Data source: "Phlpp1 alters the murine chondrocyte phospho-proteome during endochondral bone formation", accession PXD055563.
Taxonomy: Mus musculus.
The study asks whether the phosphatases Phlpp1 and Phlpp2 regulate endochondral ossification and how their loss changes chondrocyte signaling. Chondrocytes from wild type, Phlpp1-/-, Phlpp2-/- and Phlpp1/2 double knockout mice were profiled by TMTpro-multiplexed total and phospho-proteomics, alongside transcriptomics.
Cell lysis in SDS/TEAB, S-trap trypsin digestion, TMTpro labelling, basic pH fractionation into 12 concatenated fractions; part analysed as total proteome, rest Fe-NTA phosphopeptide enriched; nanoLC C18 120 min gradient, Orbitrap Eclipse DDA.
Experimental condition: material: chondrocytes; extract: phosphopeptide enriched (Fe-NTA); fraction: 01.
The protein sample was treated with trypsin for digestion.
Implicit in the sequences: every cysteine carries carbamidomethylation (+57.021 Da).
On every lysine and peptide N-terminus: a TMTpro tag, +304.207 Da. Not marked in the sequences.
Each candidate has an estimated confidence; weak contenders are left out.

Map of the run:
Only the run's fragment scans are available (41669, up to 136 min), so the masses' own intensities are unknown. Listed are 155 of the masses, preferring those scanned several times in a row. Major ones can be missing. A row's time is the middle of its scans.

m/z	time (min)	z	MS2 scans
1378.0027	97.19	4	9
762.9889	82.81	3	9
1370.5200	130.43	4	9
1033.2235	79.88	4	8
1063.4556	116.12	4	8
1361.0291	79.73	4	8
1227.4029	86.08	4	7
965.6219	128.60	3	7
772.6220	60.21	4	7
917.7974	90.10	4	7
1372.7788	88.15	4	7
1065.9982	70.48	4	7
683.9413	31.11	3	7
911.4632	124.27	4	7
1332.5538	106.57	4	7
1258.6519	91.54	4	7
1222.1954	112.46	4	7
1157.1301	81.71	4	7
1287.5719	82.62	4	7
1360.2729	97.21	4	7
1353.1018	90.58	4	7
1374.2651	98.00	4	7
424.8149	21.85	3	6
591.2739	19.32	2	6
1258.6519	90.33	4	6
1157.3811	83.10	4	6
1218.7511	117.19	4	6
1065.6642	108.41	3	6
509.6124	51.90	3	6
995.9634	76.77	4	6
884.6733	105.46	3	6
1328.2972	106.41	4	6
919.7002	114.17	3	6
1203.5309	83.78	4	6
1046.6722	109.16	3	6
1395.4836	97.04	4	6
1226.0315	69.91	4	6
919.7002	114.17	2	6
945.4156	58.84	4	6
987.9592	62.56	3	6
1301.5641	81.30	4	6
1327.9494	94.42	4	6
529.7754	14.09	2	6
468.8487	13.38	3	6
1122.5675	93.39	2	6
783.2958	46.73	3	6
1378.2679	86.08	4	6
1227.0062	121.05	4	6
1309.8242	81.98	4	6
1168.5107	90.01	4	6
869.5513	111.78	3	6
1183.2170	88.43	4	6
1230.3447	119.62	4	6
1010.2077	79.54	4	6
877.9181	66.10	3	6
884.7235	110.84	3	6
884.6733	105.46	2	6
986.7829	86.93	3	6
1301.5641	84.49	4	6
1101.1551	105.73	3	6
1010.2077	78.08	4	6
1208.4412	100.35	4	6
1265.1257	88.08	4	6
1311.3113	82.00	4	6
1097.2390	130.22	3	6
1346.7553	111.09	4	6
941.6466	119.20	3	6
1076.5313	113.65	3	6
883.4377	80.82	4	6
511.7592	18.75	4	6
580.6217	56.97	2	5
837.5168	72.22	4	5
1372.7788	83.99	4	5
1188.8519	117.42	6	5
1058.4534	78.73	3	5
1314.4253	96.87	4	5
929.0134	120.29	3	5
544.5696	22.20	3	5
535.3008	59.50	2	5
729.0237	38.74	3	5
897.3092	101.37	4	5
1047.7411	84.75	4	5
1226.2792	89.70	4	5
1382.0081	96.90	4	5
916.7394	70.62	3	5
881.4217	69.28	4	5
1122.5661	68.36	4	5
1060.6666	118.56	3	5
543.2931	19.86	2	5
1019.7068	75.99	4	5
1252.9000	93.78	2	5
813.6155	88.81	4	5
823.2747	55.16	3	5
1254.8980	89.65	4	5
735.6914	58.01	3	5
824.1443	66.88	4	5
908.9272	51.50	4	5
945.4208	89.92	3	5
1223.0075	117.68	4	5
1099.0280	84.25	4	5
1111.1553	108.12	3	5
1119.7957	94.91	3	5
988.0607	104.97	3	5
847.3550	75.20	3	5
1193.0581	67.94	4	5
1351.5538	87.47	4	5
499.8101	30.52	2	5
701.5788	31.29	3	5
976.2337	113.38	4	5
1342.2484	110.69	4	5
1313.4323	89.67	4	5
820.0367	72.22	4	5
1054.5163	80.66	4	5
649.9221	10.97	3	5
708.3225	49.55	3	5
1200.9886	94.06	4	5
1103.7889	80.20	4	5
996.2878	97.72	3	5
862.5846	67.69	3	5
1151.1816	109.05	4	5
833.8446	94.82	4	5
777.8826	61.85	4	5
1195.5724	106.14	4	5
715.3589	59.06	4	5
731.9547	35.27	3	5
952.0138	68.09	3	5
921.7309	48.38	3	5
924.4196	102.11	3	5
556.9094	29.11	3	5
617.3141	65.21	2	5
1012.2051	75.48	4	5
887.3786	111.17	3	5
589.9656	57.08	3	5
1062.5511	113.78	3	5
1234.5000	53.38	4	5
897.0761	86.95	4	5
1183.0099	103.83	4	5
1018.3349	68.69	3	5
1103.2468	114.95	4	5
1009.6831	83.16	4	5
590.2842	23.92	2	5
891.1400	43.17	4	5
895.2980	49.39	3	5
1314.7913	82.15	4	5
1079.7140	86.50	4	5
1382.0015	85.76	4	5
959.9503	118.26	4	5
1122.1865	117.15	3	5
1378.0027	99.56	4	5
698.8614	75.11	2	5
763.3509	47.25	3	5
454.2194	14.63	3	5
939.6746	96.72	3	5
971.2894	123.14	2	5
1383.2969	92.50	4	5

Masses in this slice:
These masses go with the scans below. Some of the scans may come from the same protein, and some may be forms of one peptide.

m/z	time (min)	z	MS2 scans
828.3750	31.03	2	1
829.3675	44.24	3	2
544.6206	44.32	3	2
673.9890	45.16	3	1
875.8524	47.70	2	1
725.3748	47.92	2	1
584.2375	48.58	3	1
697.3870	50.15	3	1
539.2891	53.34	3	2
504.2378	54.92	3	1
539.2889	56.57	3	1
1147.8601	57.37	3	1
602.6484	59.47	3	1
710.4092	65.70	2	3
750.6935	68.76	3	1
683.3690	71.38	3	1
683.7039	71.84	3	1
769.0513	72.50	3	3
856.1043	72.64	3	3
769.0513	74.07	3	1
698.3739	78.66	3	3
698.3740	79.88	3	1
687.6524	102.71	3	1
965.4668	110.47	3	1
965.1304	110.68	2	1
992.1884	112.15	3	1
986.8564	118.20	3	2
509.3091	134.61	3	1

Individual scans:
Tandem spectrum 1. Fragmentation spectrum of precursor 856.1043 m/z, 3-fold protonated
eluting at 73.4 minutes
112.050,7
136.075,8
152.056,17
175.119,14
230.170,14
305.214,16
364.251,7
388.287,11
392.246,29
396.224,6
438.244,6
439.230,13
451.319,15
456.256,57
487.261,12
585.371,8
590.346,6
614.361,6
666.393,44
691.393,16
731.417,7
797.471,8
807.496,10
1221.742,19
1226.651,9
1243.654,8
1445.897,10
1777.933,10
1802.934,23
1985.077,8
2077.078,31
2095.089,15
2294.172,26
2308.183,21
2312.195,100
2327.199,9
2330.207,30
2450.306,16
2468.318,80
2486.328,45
Fragment annotation: {"y1": 175.119, "intact tag": 305.214, "a1": 364.251, "b1": 392.246, "y4-H2O": 438.244, "y4-NH3": 439.230, "y4": 456.256, "b3": 590.346, "y6": 666.393, "b4": 691.393, "y17-H3PO4": 1777.933, "b15-H3PO4": 1802.934, "y20-H3PO4": 2077.078}
Assignment: SPTTPSVFSPSGNRT[+79.9663]PIPPSR
Conf.: low, 45%
Other candidates: SPTTPS[+79.9663]VFSPSGNRTPIPPSR (very low, 25%); SPTTPSVFS[+79.9663]PSGNRTPIPPSR (very low, 15%); SPTTPSVFSPS[+79.9663]GNRTPIPPSR (very low, 5%)
Positional isomers that this scan does not fully resolve.

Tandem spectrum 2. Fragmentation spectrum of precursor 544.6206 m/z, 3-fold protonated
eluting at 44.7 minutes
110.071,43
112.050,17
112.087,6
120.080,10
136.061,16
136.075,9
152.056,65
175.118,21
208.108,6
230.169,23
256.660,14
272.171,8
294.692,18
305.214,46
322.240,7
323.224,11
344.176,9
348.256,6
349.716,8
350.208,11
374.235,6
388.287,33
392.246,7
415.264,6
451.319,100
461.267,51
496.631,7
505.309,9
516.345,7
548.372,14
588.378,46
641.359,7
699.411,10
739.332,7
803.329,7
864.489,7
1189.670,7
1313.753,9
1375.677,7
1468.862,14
Fragment annotation: {"imm(H)": 110.071, "y2++": 294.692, "intact tag": 305.214, "y3-NH3++": 350.208, "b1": 392.246, "y4++": 415.264, "y1": 451.319, "b2-H3PO4": 461.267, "y2": 588.378, "y3-NH3": 699.411, "b4-CH4SO": 739.332, "b4": 803.329}
Assignment: SS[+79.9663]PM[+15.9949]LQHK
Conf.: very high, 98%

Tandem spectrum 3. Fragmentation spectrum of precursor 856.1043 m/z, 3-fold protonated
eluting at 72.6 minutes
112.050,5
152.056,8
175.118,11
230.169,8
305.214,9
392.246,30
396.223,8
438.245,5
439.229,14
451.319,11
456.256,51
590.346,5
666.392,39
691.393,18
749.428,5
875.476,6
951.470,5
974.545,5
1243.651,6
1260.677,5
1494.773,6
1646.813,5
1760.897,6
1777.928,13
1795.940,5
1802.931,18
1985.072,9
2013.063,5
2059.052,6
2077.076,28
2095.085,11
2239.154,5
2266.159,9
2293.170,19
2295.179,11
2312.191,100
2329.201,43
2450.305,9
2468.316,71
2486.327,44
Fragment annotation: {"y1": 175.118, "intact tag": 305.214, "b1": 392.246, "y4-H2O": 438.245, "y4-NH3": 439.229, "y4": 456.256, "b3": 590.346, "y6": 666.392, "b4": 691.393, "y7-H3PO4": 749.428, "b6": 875.476, "b7": 974.545, "y12-H3PO4": 1260.677, "y14-H3PO4": 1494.773, "y17-H3PO4": 1777.928, "b15-H3PO4": 1802.931, "b17-H3PO4": 2013.063, "y20-H3PO4": 2077.076}
Assignment: SPTTPSVFSPSGNRT[+79.9663]PIPPSR
Conf.: high, 90%
Other candidates: SPTTPSVFS[+79.9663]PSGNRTPIPPSR (very low, 5%)
Positional isomers that this scan does not fully resolve.

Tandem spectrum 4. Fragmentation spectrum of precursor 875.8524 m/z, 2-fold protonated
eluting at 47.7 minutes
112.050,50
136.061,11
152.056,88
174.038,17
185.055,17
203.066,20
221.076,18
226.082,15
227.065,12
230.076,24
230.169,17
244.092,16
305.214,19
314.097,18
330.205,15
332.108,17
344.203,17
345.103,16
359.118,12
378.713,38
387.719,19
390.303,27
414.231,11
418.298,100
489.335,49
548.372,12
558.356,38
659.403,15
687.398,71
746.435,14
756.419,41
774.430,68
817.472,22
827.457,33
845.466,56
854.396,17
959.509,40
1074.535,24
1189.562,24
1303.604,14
Fragment annotation: {"y2-H2O": 203.066, "y2": 221.076, "int. NE-H2O": 226.082, "int. ND": 230.076, "int. NE": 244.092, "intact tag": 305.214, "y3-H2O": 332.108, "int. NDD": 345.103, "int. DNE": 359.118, "a1": 390.303, "b1": 418.298, "b2": 489.335, "b3-H3PO4": 558.356, "b4-H3PO4": 687.398, "b5-H3PO4": 774.430, "b6-H3PO4": 845.466, "b5-H2O": 854.396, "b7-H3PO4": 959.509, "b8-H3PO4": 1074.535, "b9-H3PO4": 1189.562, "b10-H3PO4": 1303.604}
Assignment: LAS[+79.9663]ESANDDNEDS
Conf.: very high, 99%

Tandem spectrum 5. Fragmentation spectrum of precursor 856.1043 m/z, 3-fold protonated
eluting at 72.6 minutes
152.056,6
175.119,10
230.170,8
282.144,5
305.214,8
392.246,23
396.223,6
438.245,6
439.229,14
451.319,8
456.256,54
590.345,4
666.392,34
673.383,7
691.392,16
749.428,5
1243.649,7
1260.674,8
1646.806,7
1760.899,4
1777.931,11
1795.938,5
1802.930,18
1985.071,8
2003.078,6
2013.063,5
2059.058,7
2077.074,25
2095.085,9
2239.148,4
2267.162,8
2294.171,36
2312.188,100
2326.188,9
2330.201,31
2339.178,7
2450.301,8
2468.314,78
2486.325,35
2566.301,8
The same precursor as scan 3 and at about the same time. The peaks in common include scan 3's b1, b3, b4, y1, y4 and y6.
Fragment annotation: {"y1": 175.119, "int. PPS": 282.144, "intact tag": 305.214, "b1": 392.246, "y4-H2O": 438.245, "y4-NH3": 439.229, "y4": 456.256, "b3": 590.345, "y6": 666.392, "b4-H2O": 673.383, "b4": 691.392, "y7-H3PO4": 749.428, "y12-H3PO4": 1260.674, "y17-H3PO4": 1777.931, "b15-H3PO4": 1802.930, "b17-H3PO4": 2013.063, "y20-H3PO4": 2077.074, "prec": 2566.301}
Assignment: SPTTPSVFSPSGNRT[+79.9663]PIPPSR
Conf.: moderate, 70%
Other candidates: SPTTPS[+79.9663]VFSPSGNRTPIPPSR (very low, 10%)
Positional isomers that this scan does not fully resolve.

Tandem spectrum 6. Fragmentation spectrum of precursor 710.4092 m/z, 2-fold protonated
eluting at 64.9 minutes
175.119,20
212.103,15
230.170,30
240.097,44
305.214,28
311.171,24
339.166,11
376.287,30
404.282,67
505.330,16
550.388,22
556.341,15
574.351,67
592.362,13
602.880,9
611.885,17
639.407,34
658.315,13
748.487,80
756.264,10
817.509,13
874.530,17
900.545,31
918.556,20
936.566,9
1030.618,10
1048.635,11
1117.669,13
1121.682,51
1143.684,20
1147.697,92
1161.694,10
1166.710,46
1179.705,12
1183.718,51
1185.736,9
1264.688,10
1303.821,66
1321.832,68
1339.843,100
Fragment annotation: {"intact tag": 305.214, "a1": 376.287, "b1": 404.282, "b2": 505.330, "y2": 550.388, "b3-H3PO4": 574.351, "b6-H3PO4++": 602.880, "y4": 748.487, "y5-H3PO4": 817.509, "y6-H3PO4": 918.556}
Assignment: VTS[+79.9663]PTKV
Conf.: moderate, 80%
Other candidates: VTSPT[+79.9663]KV (very low, 5%)
Positional isomers that this scan does not fully resolve.

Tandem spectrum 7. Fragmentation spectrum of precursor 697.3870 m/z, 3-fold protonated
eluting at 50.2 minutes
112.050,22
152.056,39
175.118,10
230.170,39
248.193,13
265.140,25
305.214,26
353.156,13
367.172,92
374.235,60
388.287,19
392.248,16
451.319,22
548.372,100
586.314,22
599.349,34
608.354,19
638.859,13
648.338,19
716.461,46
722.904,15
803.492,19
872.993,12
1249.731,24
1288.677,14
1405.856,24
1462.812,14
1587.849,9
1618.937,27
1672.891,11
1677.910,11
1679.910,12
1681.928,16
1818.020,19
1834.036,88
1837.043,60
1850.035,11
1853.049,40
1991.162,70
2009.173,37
Fragment annotation: {"intact tag": 305.214, "y1": 451.319, "y2": 548.372, "b3-H3PO4": 586.314, "b7-H3PO4++": 638.859, "y4": 716.461, "b9-H3PO4++": 722.904, "y5": 803.492, "y10": 1618.937}
Assignment: S[+79.9663]PDGNKSPAPK
Conf.: very high, 99%

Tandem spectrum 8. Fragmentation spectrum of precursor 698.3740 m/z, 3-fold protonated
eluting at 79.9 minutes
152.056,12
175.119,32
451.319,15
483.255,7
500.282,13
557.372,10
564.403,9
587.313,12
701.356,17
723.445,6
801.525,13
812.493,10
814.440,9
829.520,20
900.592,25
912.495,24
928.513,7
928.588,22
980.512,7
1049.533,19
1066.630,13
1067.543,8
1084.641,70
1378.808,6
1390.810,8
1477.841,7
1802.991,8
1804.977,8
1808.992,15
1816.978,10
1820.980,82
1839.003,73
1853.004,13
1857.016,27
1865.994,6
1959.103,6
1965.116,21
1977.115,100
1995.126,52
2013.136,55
Fragment annotation: {"y1": 175.119, "y4-NH3": 483.255, "y4": 500.282, "b2-NH3": 557.372, "y5": 587.313, "y6": 701.356, "a5": 801.525, "b5-NH3": 812.493, "y7": 814.440, "b5": 829.520, "a6": 900.592, "b6": 928.588, "y9-H3PO4": 980.512, "y10-H3PO4": 1067.543, "b8-H3PO4": 1084.641}
Assignment: RIPSAVSS[+79.9663]PLNSPLDR
Conf.: high, 85%
Other candidates: RIPSAVS[+79.9663]SPLNSPLDR (very low, 15%)
Positional isomers that this scan does not fully resolve.

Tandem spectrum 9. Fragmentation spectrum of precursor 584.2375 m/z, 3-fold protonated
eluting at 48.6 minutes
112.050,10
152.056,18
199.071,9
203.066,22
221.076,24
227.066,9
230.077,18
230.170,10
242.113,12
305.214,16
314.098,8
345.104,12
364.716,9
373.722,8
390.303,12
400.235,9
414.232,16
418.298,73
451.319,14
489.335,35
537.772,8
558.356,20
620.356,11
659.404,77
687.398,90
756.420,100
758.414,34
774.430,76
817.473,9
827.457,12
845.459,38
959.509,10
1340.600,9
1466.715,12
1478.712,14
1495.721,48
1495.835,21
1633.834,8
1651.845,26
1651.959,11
The same neutral mass as scan 4, in a different charge state. Recurring here: that scan's b1, b2 and y2.
Fragment annotation: {"y2-H2O": 203.066, "y2": 221.076, "int. ND": 230.077, "intact tag": 305.214, "int. NDD": 345.104, "a1": 390.303, "b1": 418.298, "b2": 489.335, "b3-H3PO4": 558.356, "b4-H3PO4": 687.398, "b5-H3PO4": 774.430, "b6-H3PO4": 845.459, "b7-H3PO4": 959.509}
Assignment: LAS[+79.9663]ESANDDNEDS
Conf.: high, 85%
Other candidates: LASES[+79.9663]ANDDNEDS (very low, 15%)
Positional isomers that this scan does not fully resolve.

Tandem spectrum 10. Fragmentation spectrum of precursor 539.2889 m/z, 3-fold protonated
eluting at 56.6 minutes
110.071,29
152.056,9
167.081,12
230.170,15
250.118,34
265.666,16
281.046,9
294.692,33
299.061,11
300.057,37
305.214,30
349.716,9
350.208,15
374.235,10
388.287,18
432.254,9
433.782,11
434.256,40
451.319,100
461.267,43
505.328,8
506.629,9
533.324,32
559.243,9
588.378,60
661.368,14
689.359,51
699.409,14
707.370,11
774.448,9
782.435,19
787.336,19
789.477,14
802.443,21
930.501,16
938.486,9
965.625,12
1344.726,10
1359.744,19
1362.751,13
Compared with scan 2, the neutral mass is about 16.00 Da lighter. Shared peaks include that scan's y1, y2 and y2++. Shifted by that mass: scan 2's b4 to 787.336.
Fragment annotation: {"imm(H)": 110.071, "y2++": 294.692, "intact tag": 305.214, "y3-NH3++": 350.208, "y1": 451.319, "b2-H3PO4": 461.267, "prec-H3PO4+++": 506.629, "b2": 559.243, "y2": 588.378, "b4-H3PO4": 689.359, "y3-NH3": 699.409, "b4": 787.336, "b5-H3PO4": 802.443, "b6-H3PO4": 930.501}
Assignment: S[+79.9663]SPMLQHK
Conf.: low, 55%
Other candidates: SS[+79.9663]PMLQHK (low, 40%)
Positional isomers that this scan does not fully resolve.

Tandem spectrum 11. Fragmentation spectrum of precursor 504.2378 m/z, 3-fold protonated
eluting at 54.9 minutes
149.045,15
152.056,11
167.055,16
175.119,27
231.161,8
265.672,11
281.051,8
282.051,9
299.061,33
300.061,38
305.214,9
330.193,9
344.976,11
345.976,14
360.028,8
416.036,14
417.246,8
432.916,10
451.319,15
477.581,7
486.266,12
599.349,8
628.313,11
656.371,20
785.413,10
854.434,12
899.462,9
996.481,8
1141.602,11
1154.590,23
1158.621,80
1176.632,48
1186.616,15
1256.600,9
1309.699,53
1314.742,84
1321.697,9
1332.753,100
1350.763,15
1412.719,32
Fragment annotation: {"y1": 175.119, "b1++": 231.161, "b2-H3PO4++": 265.672, "intact tag": 305.214, "b3-H3PO4++": 330.193, "y3": 417.246, "y4-H3PO4": 486.266, "y5-H3PO4": 599.349, "b2": 628.313, "y6-H3PO4": 656.371, "y7-H3PO4": 785.413, "b6-H3PO4": 996.481}
Assignment: RS[+79.9663]EGLS[+79.9663]LER
Conf.: very high, 99%

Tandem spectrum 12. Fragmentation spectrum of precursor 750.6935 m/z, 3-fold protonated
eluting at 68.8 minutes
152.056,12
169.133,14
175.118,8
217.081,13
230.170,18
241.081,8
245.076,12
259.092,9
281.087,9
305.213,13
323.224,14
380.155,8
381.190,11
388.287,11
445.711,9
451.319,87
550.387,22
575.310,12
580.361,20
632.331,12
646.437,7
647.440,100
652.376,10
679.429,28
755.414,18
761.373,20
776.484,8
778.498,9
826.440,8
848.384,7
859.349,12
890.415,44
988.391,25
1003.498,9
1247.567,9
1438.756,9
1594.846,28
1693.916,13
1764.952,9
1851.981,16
Fragment annotation: {"int. ED-CO": 217.081, "int. EE-H2O": 241.081, "int. ED": 245.076, "int. EE": 259.092, "intact tag": 305.213, "y1": 451.319, "y2": 550.387, "b5-H3PO4": 632.331, "y3": 647.440, "b6-H3PO4": 761.373, "y4": 776.484, "b6": 859.349, "b7-H3PO4": 890.415, "b7": 988.391, "b8-H3PO4": 1003.498, "b10-H3PO4": 1247.567}
Assignment: GGSS[+79.9663]GEELEDEEPVK
Conf.: low, 55%
Other candidates: GGS[+79.9663]SGEELEDEEPVK (low, 40%)
Positional isomers that this scan does not fully resolve.

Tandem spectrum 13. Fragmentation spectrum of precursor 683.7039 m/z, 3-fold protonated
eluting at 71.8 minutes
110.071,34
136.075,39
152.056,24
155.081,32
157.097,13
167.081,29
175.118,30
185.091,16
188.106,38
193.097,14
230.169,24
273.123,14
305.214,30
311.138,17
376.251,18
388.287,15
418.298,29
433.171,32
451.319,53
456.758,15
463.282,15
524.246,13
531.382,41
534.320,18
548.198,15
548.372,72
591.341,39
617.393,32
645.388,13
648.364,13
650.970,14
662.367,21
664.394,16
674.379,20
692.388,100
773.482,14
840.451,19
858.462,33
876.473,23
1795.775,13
Fragment annotation: {"int. GV": 157.097, "int. PS-H2O": 167.081, "int. PS": 185.091, "intact tag": 305.214, "b1": 376.251, "y1": 451.319, "b2": 463.282, "b3": 534.320, "y2": 548.372, "b4": 591.341, "y3-H3PO4": 617.393, "a5": 664.394, "b5-H2O": 674.379, "b5": 692.388, "y5-H3PO4": 773.482, "b7-H2O": 858.462, "b7": 876.473}
Assignment: ASAGTPSLSTGVS[+79.9663]PK picked at isotope +1
Conf.: very high, 98%

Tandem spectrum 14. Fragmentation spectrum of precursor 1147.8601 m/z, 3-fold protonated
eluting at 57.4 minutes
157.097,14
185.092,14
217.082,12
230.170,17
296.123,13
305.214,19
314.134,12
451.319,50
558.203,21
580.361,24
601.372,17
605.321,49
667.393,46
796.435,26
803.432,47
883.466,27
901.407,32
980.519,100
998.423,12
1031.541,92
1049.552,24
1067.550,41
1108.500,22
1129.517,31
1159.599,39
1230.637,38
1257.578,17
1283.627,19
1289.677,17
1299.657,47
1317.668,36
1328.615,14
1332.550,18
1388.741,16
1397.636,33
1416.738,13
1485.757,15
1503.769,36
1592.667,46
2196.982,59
Fragment annotation: {"int. SP-CO": 157.097, "int. SP": 185.092, "int. SE": 217.082, "int. PSE-H2O": 296.123, "intact tag": 305.214, "int. PSE": 314.134, "y1": 451.319, "int. PSEED": 558.203, "y2": 580.361, "b3-H3PO4": 601.372, "y3": 667.393, "y4": 796.435, "b5-H3PO4": 803.432, "y5": 883.466, "b5": 901.407, "y6": 980.519, "b7-H3PO4": 1031.541, "y7": 1067.550, "b7": 1129.517, "b8-H3PO4": 1159.599, "b9-H3PO4": 1230.637, "b8": 1257.578, "y9": 1283.627, "b10-H3PO4": 1317.668, "b9": 1328.615, "b10-H2O": 1397.636, "b11-H3PO4": 1416.738, "b12-H3PO4": 1503.769}
Assignment: RAS[+79.9663]SDLDQASVSPSEEDSESPSESEK
Conf.: moderate, 75%
Other candidates: RASS[+79.9663]DLDQASVSPSEEDSESPSESEK (very low, 20%)
Positional isomers that this scan does not fully resolve.

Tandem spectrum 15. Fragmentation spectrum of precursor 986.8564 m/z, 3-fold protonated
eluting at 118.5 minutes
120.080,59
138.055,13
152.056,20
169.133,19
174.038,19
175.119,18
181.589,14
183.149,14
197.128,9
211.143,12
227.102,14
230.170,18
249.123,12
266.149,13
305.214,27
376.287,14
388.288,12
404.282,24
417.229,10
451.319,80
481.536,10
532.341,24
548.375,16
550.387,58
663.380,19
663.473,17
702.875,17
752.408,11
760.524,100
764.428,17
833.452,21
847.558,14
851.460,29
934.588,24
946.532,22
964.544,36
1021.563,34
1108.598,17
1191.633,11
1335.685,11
Fragment annotation: {"imm(F)": 120.080, "int. PV-CO": 169.133, "int. PI-CO": 183.149, "int. PV": 197.128, "int. PI": 211.143, "int. FT": 249.123, "intact tag": 305.214, "a1": 376.287, "b1": 404.282, "y1": 451.319, "b2": 532.341, "y2": 550.387, "b3": 663.380, "y3": 663.473, "y4": 760.524, "b4": 764.428, "b5-H2O": 833.452, "y5": 847.558, "b5": 851.460, "y6": 934.588, "b6-H2O": 946.532, "b6": 964.544, "b7": 1021.563, "b8": 1108.598, "b9-H2O": 1191.633, "b11-H3PO4": 1335.685}
Assignment: VQMTSLGSTGS[+79.9663]PVFTFSSPIVK
Conf.: moderate, 80%
Other candidates: VQMTSLGSTGSPVFT[+79.9663]FSSPIVK (very low, 10%); VQMTSLGST[+79.9663]GSPVFTFSSPIVK (very low, 5%)
Positional isomers that this scan does not fully resolve.

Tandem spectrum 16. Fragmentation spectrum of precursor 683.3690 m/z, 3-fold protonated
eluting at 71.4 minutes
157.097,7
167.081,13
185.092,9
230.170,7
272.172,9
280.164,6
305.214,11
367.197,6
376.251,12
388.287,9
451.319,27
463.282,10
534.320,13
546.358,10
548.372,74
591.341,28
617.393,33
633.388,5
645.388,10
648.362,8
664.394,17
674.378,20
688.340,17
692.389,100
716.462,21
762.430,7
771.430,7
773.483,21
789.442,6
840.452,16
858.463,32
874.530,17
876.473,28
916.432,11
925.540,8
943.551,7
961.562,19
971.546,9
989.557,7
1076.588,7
Fragment annotation: {"int. GV": 157.097, "int. PS-H2O": 167.081, "int. PS": 185.092, "intact tag": 305.214, "b1": 376.251, "y1": 451.319, "b2": 463.282, "b3": 534.320, "y2": 548.372, "b4": 591.341, "y3-H3PO4": 617.393, "a5": 664.394, "b5-H2O": 674.378, "b5": 692.389, "y4-H3PO4": 716.462, "b6-H2O": 771.430, "y5-H3PO4": 773.483, "b6": 789.442, "b7-H2O": 858.463, "y6-H3PO4": 874.530, "b7": 876.473, "y7-H3PO4": 961.562, "b8-H2O": 971.546, "b8": 989.557, "b9": 1076.588}
Assignment: ASAGTPSLSTGVS[+79.9663]PK
Conf.: very high, 99%

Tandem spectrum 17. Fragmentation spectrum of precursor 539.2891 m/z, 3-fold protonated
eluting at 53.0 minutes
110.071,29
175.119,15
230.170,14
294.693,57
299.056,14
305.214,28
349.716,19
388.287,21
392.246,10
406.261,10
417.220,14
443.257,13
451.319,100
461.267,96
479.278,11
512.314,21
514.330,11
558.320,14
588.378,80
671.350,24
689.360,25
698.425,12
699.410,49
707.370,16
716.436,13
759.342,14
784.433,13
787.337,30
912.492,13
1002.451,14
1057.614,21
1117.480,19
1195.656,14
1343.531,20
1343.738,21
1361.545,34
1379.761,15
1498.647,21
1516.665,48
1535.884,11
Against scan 2, the neutral mass is about 15.99 Da lighter. The peaks in common include that scan's b1, y1, y2 and y2++. Moved by the same mass: that scan's b4 to 787.337.
Fragment annotation: {"imm(H)": 110.071, "y2++": 294.693, "intact tag": 305.214, "b1": 392.246, "y1": 451.319, "b2-H3PO4": 461.267, "b3-H3PO4": 558.320, "y2": 588.378, "b4-H3PO4": 689.360, "y3-H2O": 698.425, "y3-NH3": 699.410, "y3": 716.436, "a4": 759.342, "b4": 787.337, "y6": 1057.614}
Assignment: SS[+79.9663]PMLQHK
Conf.: very high, 99%

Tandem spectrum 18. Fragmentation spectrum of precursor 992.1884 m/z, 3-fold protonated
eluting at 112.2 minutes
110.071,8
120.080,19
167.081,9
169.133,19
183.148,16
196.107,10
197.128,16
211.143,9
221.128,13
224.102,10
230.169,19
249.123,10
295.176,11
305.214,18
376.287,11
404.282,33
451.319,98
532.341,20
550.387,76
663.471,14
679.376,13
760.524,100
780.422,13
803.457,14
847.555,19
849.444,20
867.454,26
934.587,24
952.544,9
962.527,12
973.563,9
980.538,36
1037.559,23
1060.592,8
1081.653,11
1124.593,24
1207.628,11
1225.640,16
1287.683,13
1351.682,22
Fragment annotation: {"imm(F)": 120.080, "int. PV-CO": 169.133, "int. PI-CO": 183.148, "int. PV": 197.128, "int. PI": 211.143, "int. FT-CO": 221.128, "int. FT": 249.123, "intact tag": 305.214, "a1": 376.287, "b1": 404.282, "y1": 451.319, "b2": 532.341, "y2": 550.387, "y3": 663.471, "b3": 679.376, "y4": 760.524, "b4": 780.422, "b5-CH4SO": 803.457, "y5": 847.555, "b5-H2O": 849.444, "b5": 867.454, "y6": 934.587, "a6": 952.544, "b6-H2O": 962.527, "b7-CH4SO": 973.563, "b6": 980.538, "b7": 1037.559, "b8-CH4SO": 1060.592, "y7": 1081.653, "b8": 1124.593, "b9-H2O": 1207.628, "b9": 1225.640, "b11-H3PO4": 1351.682}
Assignment: VQM[+15.9949]TSLGSTGS[+79.9663]PVFTFSSPIVK
Conf.: high, 90%
Other candidates: VQM[+15.9949]TSLGSTGSPVFT[+79.9663]FSSPIVK (very low, 5%)
Positional isomers that this scan does not fully resolve.

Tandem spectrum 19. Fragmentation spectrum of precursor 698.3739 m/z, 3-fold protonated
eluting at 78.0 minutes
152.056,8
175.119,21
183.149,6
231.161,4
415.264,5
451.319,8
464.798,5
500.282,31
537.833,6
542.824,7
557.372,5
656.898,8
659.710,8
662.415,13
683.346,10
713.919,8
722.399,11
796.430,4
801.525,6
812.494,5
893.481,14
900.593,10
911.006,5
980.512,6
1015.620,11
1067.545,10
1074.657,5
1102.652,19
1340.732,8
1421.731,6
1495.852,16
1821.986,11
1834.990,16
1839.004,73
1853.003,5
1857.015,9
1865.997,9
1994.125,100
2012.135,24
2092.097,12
Fragment annotation: {"y1": 175.119, "b1++": 231.161, "b5++": 415.264, "b6++": 464.798, "y4": 500.282, "b8-H2O++": 542.824, "b2-NH3": 557.372, "b10++": 656.898, "y6-H3PO4": 683.346, "b11++": 713.919, "y7-H3PO4": 796.430, "b5-NH3": 812.494, "y8-H3PO4": 893.481, "b15-H3PO4++": 911.006, "y9-H3PO4": 980.512, "b7": 1015.620, "y10-H3PO4": 1067.545, "a8": 1074.657, "b8": 1102.652, "y14-H3PO4": 1421.731, "b12-H3PO4": 1495.852}
Assignment: RIPSAVSSPLNS[+79.9663]PLDR
Conf.: very high, 99%

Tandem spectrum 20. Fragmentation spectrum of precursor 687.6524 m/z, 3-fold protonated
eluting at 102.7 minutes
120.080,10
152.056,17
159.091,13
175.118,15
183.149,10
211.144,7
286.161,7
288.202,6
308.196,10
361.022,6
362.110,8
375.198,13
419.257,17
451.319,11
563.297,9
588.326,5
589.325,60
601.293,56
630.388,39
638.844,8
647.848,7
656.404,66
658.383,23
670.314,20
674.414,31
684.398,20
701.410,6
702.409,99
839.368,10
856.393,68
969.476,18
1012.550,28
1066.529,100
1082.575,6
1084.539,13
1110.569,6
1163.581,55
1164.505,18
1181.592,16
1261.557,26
Fragment annotation: {"imm(W)": 159.091, "y1": 175.118, "int. LP-CO": 183.149, "int. LP": 211.144, "int. LPP": 308.196, "y3": 375.198, "b1": 419.257, "b3-H3PO4": 589.325, "y5": 601.293, "y6-H3PO4": 670.314, "b4-H3PO4": 702.409, "y7-H3PO4": 856.393, "y8-H3PO4": 969.476, "y9-H3PO4": 1066.529, "y10-H3PO4": 1163.581, "y9": 1164.505, "y10": 1261.557}
Assignment: NTS[+79.9663]LPPLWS[+79.9663]PEAER
Conf.: moderate, 70%
Other candidates: NT[+79.9663]SLPPLWS[+79.9663]PEAER (very low, 25%)
Positional isomers that this scan does not fully resolve.

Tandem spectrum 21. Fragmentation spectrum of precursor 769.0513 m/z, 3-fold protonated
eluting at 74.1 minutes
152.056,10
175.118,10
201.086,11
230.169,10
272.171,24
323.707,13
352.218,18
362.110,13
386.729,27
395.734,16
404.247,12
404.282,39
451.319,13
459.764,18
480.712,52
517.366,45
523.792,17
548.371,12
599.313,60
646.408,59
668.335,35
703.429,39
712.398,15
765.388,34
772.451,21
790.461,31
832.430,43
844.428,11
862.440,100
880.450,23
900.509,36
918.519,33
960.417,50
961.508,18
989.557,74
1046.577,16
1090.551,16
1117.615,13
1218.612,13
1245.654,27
Fragment annotation: {"y1": 175.118, "int. AE": 201.086, "y2": 272.171, "int. PPS[+79.9663]": 362.110, "b1": 404.282, "y8++": 480.712, "b2": 517.366, "y5": 599.313, "b3": 646.408, "y6-H3PO4": 668.335, "b4": 703.429, "y7-H3PO4": 765.388, "b5-H2O": 772.451, "b5": 790.461, "y8-H3PO4": 862.440, "b6-H2O": 900.509, "b6": 918.519, "y8": 960.417, "y9-H3PO4": 961.508, "b7": 989.557, "b8": 1046.577, "y10-H3PO4": 1090.551, "b9": 1117.615, "y12-H3PO4": 1218.612}
Assignment: VLEGSQAGAEVPPS[+79.9663]PETPR
Conf.: very high, 98%

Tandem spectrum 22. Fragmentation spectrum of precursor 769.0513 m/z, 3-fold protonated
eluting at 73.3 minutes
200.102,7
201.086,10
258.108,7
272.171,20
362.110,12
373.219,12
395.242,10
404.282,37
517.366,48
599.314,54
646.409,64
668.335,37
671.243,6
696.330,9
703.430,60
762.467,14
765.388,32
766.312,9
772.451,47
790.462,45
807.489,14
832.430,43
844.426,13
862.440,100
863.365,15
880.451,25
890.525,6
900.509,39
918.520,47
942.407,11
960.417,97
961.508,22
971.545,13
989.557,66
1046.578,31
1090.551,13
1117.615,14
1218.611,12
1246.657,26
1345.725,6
The same precursor as scan 21. Shared peaks include that scan's b5, b6, b7, b8, b9, y2, y5 and y8.
Fragment annotation: {"int. QA": 200.102, "int. AE": 201.086, "int. GAE": 258.108, "y2": 272.171, "int. PPS[+79.9663]": 362.110, "y3": 373.219, "b1": 404.282, "b2": 517.366, "y5": 599.314, "b3": 646.409, "y6-H3PO4": 668.335, "b4": 703.430, "a5": 762.467, "y7-H3PO4": 765.388, "y6": 766.312, "b5-H2O": 772.451, "b5": 790.462, "y8-H3PO4": 862.440, "y7": 863.365, "a6": 890.525, "b6-H2O": 900.509, "b6": 918.520, "y8-H2O": 942.407, "y8": 960.417, "y9-H3PO4": 961.508, "b7-H2O": 971.545, "b7": 989.557, "b8": 1046.578, "y10-H3PO4": 1090.551, "b9": 1117.615, "y12-H3PO4": 1218.611, "b10": 1246.657, "b11": 1345.725}
Assignment: VLEGSQAGAEVPPS[+79.9663]PETPR
Conf.: very high, 99%

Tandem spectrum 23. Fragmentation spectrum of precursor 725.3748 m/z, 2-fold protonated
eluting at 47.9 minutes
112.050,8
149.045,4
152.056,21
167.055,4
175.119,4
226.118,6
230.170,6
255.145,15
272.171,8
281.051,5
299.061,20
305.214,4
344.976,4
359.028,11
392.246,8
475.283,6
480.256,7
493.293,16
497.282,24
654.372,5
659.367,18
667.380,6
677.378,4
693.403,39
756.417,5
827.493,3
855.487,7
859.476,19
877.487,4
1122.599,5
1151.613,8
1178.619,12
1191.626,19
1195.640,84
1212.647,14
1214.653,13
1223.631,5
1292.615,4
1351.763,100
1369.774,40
Fragment annotation: {"y1": 175.119, "y2-NH3": 255.145, "y2": 272.171, "intact tag": 305.214, "b1": 392.246, "b2-H2O": 475.283, "y4-NH3": 480.256, "b2": 493.293, "y4": 497.282, "b4-H3PO4": 659.367, "y6": 693.403, "b5-H3PO4": 756.417, "b6-H3PO4": 855.487, "y8-H3PO4": 859.476}
Assignment: STPS[+79.9663]PVPQPR
Conf.: high, 95%

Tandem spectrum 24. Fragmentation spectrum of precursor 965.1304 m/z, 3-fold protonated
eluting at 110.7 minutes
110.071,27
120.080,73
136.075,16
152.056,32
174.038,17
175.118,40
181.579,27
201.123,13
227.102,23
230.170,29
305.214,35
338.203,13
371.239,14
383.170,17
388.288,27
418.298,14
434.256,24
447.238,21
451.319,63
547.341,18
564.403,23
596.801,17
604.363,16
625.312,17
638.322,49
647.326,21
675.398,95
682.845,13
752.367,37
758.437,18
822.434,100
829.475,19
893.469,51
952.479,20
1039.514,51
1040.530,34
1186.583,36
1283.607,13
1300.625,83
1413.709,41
Fragment annotation: {"imm(F)": 120.080, "y1": 175.118, "int. TV": 201.123, "intact tag": 305.214, "b1": 434.256, "y4-NH3": 447.238, "b2": 547.341, "b3": 604.363, "y6": 638.322, "b4": 675.398, "y7": 752.367, "b5-CH4SO": 758.437, "b5": 822.434, "b6-CH4SO": 829.475, "b6": 893.469, "y9": 952.479, "y10": 1039.514, "b7": 1040.530, "y11": 1186.583, "y12-NH3": 1283.607, "y12": 1300.625, "y13": 1413.709}
Assignment: ELGAM[+15.9949]AFS[+79.9663]TTAINFSTVNSSAAFR
Conf.: low, 55%
Other candidates: ELGAM[+15.9949]AFST[+79.9663]TAINFSTVNSSAAFR (very low, 30%); ELGAM[+15.9949]AFSTT[+79.9663]AINFSTVNSSAAFR (very low, 10%)
Positional isomers that this scan does not fully resolve.

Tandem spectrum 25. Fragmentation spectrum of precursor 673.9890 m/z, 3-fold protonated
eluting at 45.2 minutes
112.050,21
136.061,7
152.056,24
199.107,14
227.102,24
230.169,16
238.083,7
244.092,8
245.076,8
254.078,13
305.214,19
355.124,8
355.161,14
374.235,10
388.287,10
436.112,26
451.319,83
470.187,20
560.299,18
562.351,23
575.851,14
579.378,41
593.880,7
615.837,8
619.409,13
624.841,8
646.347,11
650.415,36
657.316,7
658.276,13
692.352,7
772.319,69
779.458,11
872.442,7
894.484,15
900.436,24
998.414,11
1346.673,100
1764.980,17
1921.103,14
Fragment annotation: {"int. PE-CO": 199.107, "int. PE": 227.102, "int. EN": 244.092, "int. DE": 245.076, "intact tag": 305.214, "int. PEQ": 355.161, "y1": 451.319, "int. ENPE": 470.187, "b3-H3PO4": 560.299, "y2-NH3": 562.351, "y2": 579.378, "y3": 650.415, "b3": 658.276, "b4": 772.319, "y4": 779.458, "y5": 894.484, "b6-H3PO4": 900.436, "b6": 998.414}
Assignment: S[+79.9663]GENPEQDEAQK
Conf.: very high, 99%

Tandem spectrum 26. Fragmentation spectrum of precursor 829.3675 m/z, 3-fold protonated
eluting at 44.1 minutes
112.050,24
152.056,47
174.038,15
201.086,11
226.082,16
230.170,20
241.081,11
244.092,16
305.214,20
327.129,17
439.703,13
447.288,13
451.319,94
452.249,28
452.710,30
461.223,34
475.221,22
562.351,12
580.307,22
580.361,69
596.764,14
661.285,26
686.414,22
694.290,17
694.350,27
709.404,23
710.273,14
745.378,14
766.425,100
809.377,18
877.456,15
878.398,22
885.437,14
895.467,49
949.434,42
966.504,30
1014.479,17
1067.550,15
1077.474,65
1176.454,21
Fragment annotation: {"int. AE": 201.086, "int. EN-H2O": 226.082, "int. EN": 244.092, "intact tag": 305.214, "y1": 451.319, "b1": 452.249, "y2-H2O": 562.351, "b2": 580.307, "y2": 580.361, "b3": 694.350, "y3": 709.404, "b4-CH4SO": 745.378, "y4": 766.425, "b4": 809.377, "y5-H2O": 877.456, "b5-H3PO4": 878.398, "y5": 895.467, "b6-H3PO4": 949.434, "y6": 966.504, "y7": 1067.550, "b7": 1176.454}
Assignment: M[+15.9949]QNDS[+79.9663]AENETAEGEEK
Conf.: very high, 99%

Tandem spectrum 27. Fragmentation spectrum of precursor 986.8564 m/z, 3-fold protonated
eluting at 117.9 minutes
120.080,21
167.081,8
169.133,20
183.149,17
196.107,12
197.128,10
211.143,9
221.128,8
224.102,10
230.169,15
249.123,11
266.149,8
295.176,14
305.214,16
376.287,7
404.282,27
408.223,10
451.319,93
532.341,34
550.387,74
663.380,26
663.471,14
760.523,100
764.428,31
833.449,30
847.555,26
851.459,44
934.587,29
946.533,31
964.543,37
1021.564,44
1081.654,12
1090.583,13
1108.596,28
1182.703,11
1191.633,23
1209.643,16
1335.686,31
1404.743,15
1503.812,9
Compared with scan 18, the neutral mass is about 16.00 Da lighter. Recurring here: scan 18's b2, y1, y2, y3, y4, y5, y6 and y7. Moved by the same mass: scan 18's b3 to 663.380, b4 to 764.428, b5 to 851.459, b6 to 964.543, b7 to 1021.564.
Fragment annotation: {"imm(F)": 120.080, "int. PV-CO": 169.133, "int. PI-CO": 183.149, "int. PV": 197.128, "int. PI": 211.143, "int. FT-CO": 221.128, "int. FT": 249.123, "intact tag": 305.214, "a1": 376.287, "b1": 404.282, "y1": 451.319, "b2": 532.341, "y2": 550.387, "b3": 663.380, "y3": 663.471, "y4": 760.523, "b4": 764.428, "b5-H2O": 833.449, "y5": 847.555, "b5": 851.459, "y6": 934.587, "b6-H2O": 946.533, "b6": 964.543, "b7": 1021.564, "y7": 1081.654, "b8-H2O": 1090.583, "b8": 1108.596, "y8": 1182.703, "b9-H2O": 1191.633, "b9": 1209.643, "b11-H3PO4": 1335.686}
Assignment: VQMTSLGSTGS[+79.9663]PVFTFSSPIVK
Conf.: very high, 98%

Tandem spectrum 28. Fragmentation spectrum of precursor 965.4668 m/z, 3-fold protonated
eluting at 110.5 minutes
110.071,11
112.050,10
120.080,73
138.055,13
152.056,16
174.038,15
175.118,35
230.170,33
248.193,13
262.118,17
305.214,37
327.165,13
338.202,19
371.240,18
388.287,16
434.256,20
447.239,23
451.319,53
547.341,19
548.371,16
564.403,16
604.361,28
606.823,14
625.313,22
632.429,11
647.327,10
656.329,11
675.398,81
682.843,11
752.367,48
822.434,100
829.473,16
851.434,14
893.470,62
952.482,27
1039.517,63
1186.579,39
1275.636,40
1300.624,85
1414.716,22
Fragment annotation: {"imm(F)": 120.080, "y1": 175.118, "int. NF": 262.118, "intact tag": 305.214, "b1": 434.256, "b2": 547.341, "b3": 604.361, "b4": 675.398, "y7": 752.367, "b5": 822.434, "b6-CH4SO": 829.473, "y8": 851.434, "b6": 893.470, "y9": 952.482, "y10": 1039.517, "y11": 1186.579, "y12": 1300.624}
Assignment: ELGAM[+15.9949]AFS[+79.9663]TTAINFSTVNSSAAFR picked at isotope +1
Conf.: low, 60%
Other candidates: ELGAM[+15.9949]AFST[+79.9663]TAINFSTVNSSAAFR picked at isotope +1 (very low, 25%); ELGAM[+15.9949]AFSTT[+79.9663]AINFSTVNSSAAFR picked at isotope +1 (very low, 10%)
Positional isomers that this scan does not fully resolve.

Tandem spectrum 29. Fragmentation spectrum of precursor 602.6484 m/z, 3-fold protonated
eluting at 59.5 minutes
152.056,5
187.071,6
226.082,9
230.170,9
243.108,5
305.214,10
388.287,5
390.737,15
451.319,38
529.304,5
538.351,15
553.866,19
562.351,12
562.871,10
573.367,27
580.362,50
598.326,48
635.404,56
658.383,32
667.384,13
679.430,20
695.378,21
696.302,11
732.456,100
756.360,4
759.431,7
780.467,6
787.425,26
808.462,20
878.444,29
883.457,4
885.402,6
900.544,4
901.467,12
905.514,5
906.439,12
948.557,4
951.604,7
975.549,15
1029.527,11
Fragment annotation: {"intact tag": 305.214, "y1": 451.319, "y2-H2O": 562.351, "y2": 580.362, "b5-H3PO4": 658.383, "y3": 679.430, "b5": 756.360, "b6-H3PO4": 787.425, "b6": 885.402, "b7-H3PO4": 901.467, "b8-H3PO4": 1029.527}
Assignment: GGS[+79.9663]LGENQVEK
Conf.: very high, 99%

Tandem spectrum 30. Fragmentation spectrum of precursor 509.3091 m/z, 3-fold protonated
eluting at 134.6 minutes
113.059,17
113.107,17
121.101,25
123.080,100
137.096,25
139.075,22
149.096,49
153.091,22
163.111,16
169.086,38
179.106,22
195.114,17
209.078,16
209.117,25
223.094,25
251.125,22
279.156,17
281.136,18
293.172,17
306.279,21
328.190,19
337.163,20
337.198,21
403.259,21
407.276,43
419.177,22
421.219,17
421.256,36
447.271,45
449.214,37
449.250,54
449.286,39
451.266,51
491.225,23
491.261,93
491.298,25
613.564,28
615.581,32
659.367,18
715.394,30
Fragment annotation: none
Assignment: not identified

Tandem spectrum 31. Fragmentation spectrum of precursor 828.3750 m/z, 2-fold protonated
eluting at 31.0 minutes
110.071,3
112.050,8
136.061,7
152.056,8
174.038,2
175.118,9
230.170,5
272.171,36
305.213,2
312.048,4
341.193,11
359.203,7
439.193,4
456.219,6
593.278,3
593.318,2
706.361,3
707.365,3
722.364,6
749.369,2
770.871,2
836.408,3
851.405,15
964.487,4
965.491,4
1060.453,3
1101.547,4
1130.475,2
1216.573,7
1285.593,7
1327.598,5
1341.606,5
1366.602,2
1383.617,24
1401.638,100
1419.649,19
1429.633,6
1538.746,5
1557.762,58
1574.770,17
Fragment annotation: {"imm(H)": 110.071, "y1": 175.118, "y2": 272.171, "intact tag": 305.213, "y3-H3PO4": 341.193, "y4-H3PO4": 456.219, "y5-H3PO4": 593.278, "b4": 593.318, "y6-H3PO4": 706.361, "y6-H3PO4 isotope": 707.365, "b5": 722.364, "b6": 851.405, "b7": 964.487, "b7 isotope": 965.491, "b8": 1101.547, "b9": 1216.573, "b10-H3PO4": 1285.593}
Assignment: GGSSEELHDS[+79.9663]PR picked at isotope +1
Conf.: very high, 99%

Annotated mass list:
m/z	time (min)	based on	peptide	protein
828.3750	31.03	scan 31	GGSSEELHDS[+79.9663]PR picked at isotope +1	Hdgfl2
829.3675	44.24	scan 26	M[+15.9949]QNDS[+79.9663]AENETAEGEEK	Cald1
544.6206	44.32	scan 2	SS[+79.9663]PM[+15.9949]LQHK	Ccdc88a
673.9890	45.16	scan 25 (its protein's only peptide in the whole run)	S[+79.9663]GENPEQDEAQK	Soat1 (rests on one peptide)
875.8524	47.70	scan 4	LAS[+79.9663]ESANDDNEDS	Hdgfl2
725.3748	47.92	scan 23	STPS[+79.9663]PVPQPR	Dot1l
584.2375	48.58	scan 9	LAS[+79.9663]ESANDDNEDS (site uncertain)	Hdgfl2
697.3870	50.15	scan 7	S[+79.9663]PDGNKSPAPK	Cald1
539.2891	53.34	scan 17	SS[+79.9663]PMLQHK	Ccdc88a
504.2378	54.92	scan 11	RS[+79.9663]EGLS[+79.9663]LER	Hdgfl2
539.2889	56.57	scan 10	S[+79.9663]SPMLQHK (site uncertain)	Ccdc88a
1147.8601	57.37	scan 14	RAS[+79.9663]SDLDQASVSPSEEDSESPSESEK (site uncertain)	Hdgfl2
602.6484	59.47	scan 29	GGS[+79.9663]LGENQVEK	Cald1
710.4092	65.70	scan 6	VTS[+79.9663]PTKV (site uncertain)	Cald1
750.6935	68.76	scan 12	GGSS[+79.9663]GEELEDEEPVK (site uncertain)	Hdgfl2
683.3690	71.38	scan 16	ASAGTPSLSTGVS[+79.9663]PK	Dot1l
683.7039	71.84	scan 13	ASAGTPSLSTGVS[+79.9663]PK picked at isotope +1	Dot1l
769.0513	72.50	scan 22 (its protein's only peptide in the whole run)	VLEGSQAGAEVPPS[+79.9663]PETPR	Syde1 (rests on one peptide)
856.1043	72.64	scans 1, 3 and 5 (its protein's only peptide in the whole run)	SPTTPSVFSPSGNRT[+79.9663]PIPPSR (site uncertain)	Nelfa (rests on one peptide)
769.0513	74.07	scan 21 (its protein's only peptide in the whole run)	VLEGSQAGAEVPPS[+79.9663]PETPR	Syde1 (rests on one peptide)
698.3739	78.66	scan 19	RIPSAVSSPLNS[+79.9663]PLDR	Nup153
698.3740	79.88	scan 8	RIPSAVSS[+79.9663]PLNSPLDR (site uncertain)	Nup153
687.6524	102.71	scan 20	NTS[+79.9663]LPPLWS[+79.9663]PEAER (site uncertain)	Nup153
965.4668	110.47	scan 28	ELGAM[+15.9949]AFS[+79.9663]TTAINFSTVNSSAAFR picked at isotope +1 (site uncertain)	Ccdc88a
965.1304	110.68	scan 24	ELGAM[+15.9949]AFS[+79.9663]TTAINFSTVNSSAAFR (site uncertain)	Ccdc88a
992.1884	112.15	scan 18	VQM[+15.9949]TSLGSTGS[+79.9663]PVFTFSSPIVK (site uncertain)	Nup153
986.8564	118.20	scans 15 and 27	VQMTSLGSTGS[+79.9663]PVFTFSSPIVK	Nup153
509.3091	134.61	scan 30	unlabelled	-

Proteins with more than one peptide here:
- Scans 2, 10, 17, 24 and 28: 2 peptides of Girdin (Ccdc88a, Q5SNZ0). These scans cover residues 1527-1550 and 1653-1660 of its 1873 residues.
- Scans 4, 9, 11, 12, 14 and 31: 5 peptides of Hepatoma-derived growth factor-related protein 2 (Hdgfl2, Q3UMU9). These scans cover residues 172-197, 364-378, 449-457, 626-637 and 657-669 of its 669 residues.
- Scans 6, 7, 26 and 29: 4 peptides of Caldesmon 1 (Cald1, E9QA15). These scans cover residues 137-152, 198-208, 728-738 and 762-768 of its 768 residues.
- Scans 8, 15, 18, 19, 20 and 27: 3 peptides of Nuclear pore complex protein Nup153 (Nup153, E9Q3G8). These scans cover residues 202-215, 328-343 and 510-531 of its 1462 residues.
- Scans 13, 16 and 23: 2 peptides of Histone-lysine N-methyltransferase, H3 lysine-79 specific (Dot1l, H9LAN6). These scans cover residues 897-906 and 1093-1107 of its 1736 residues.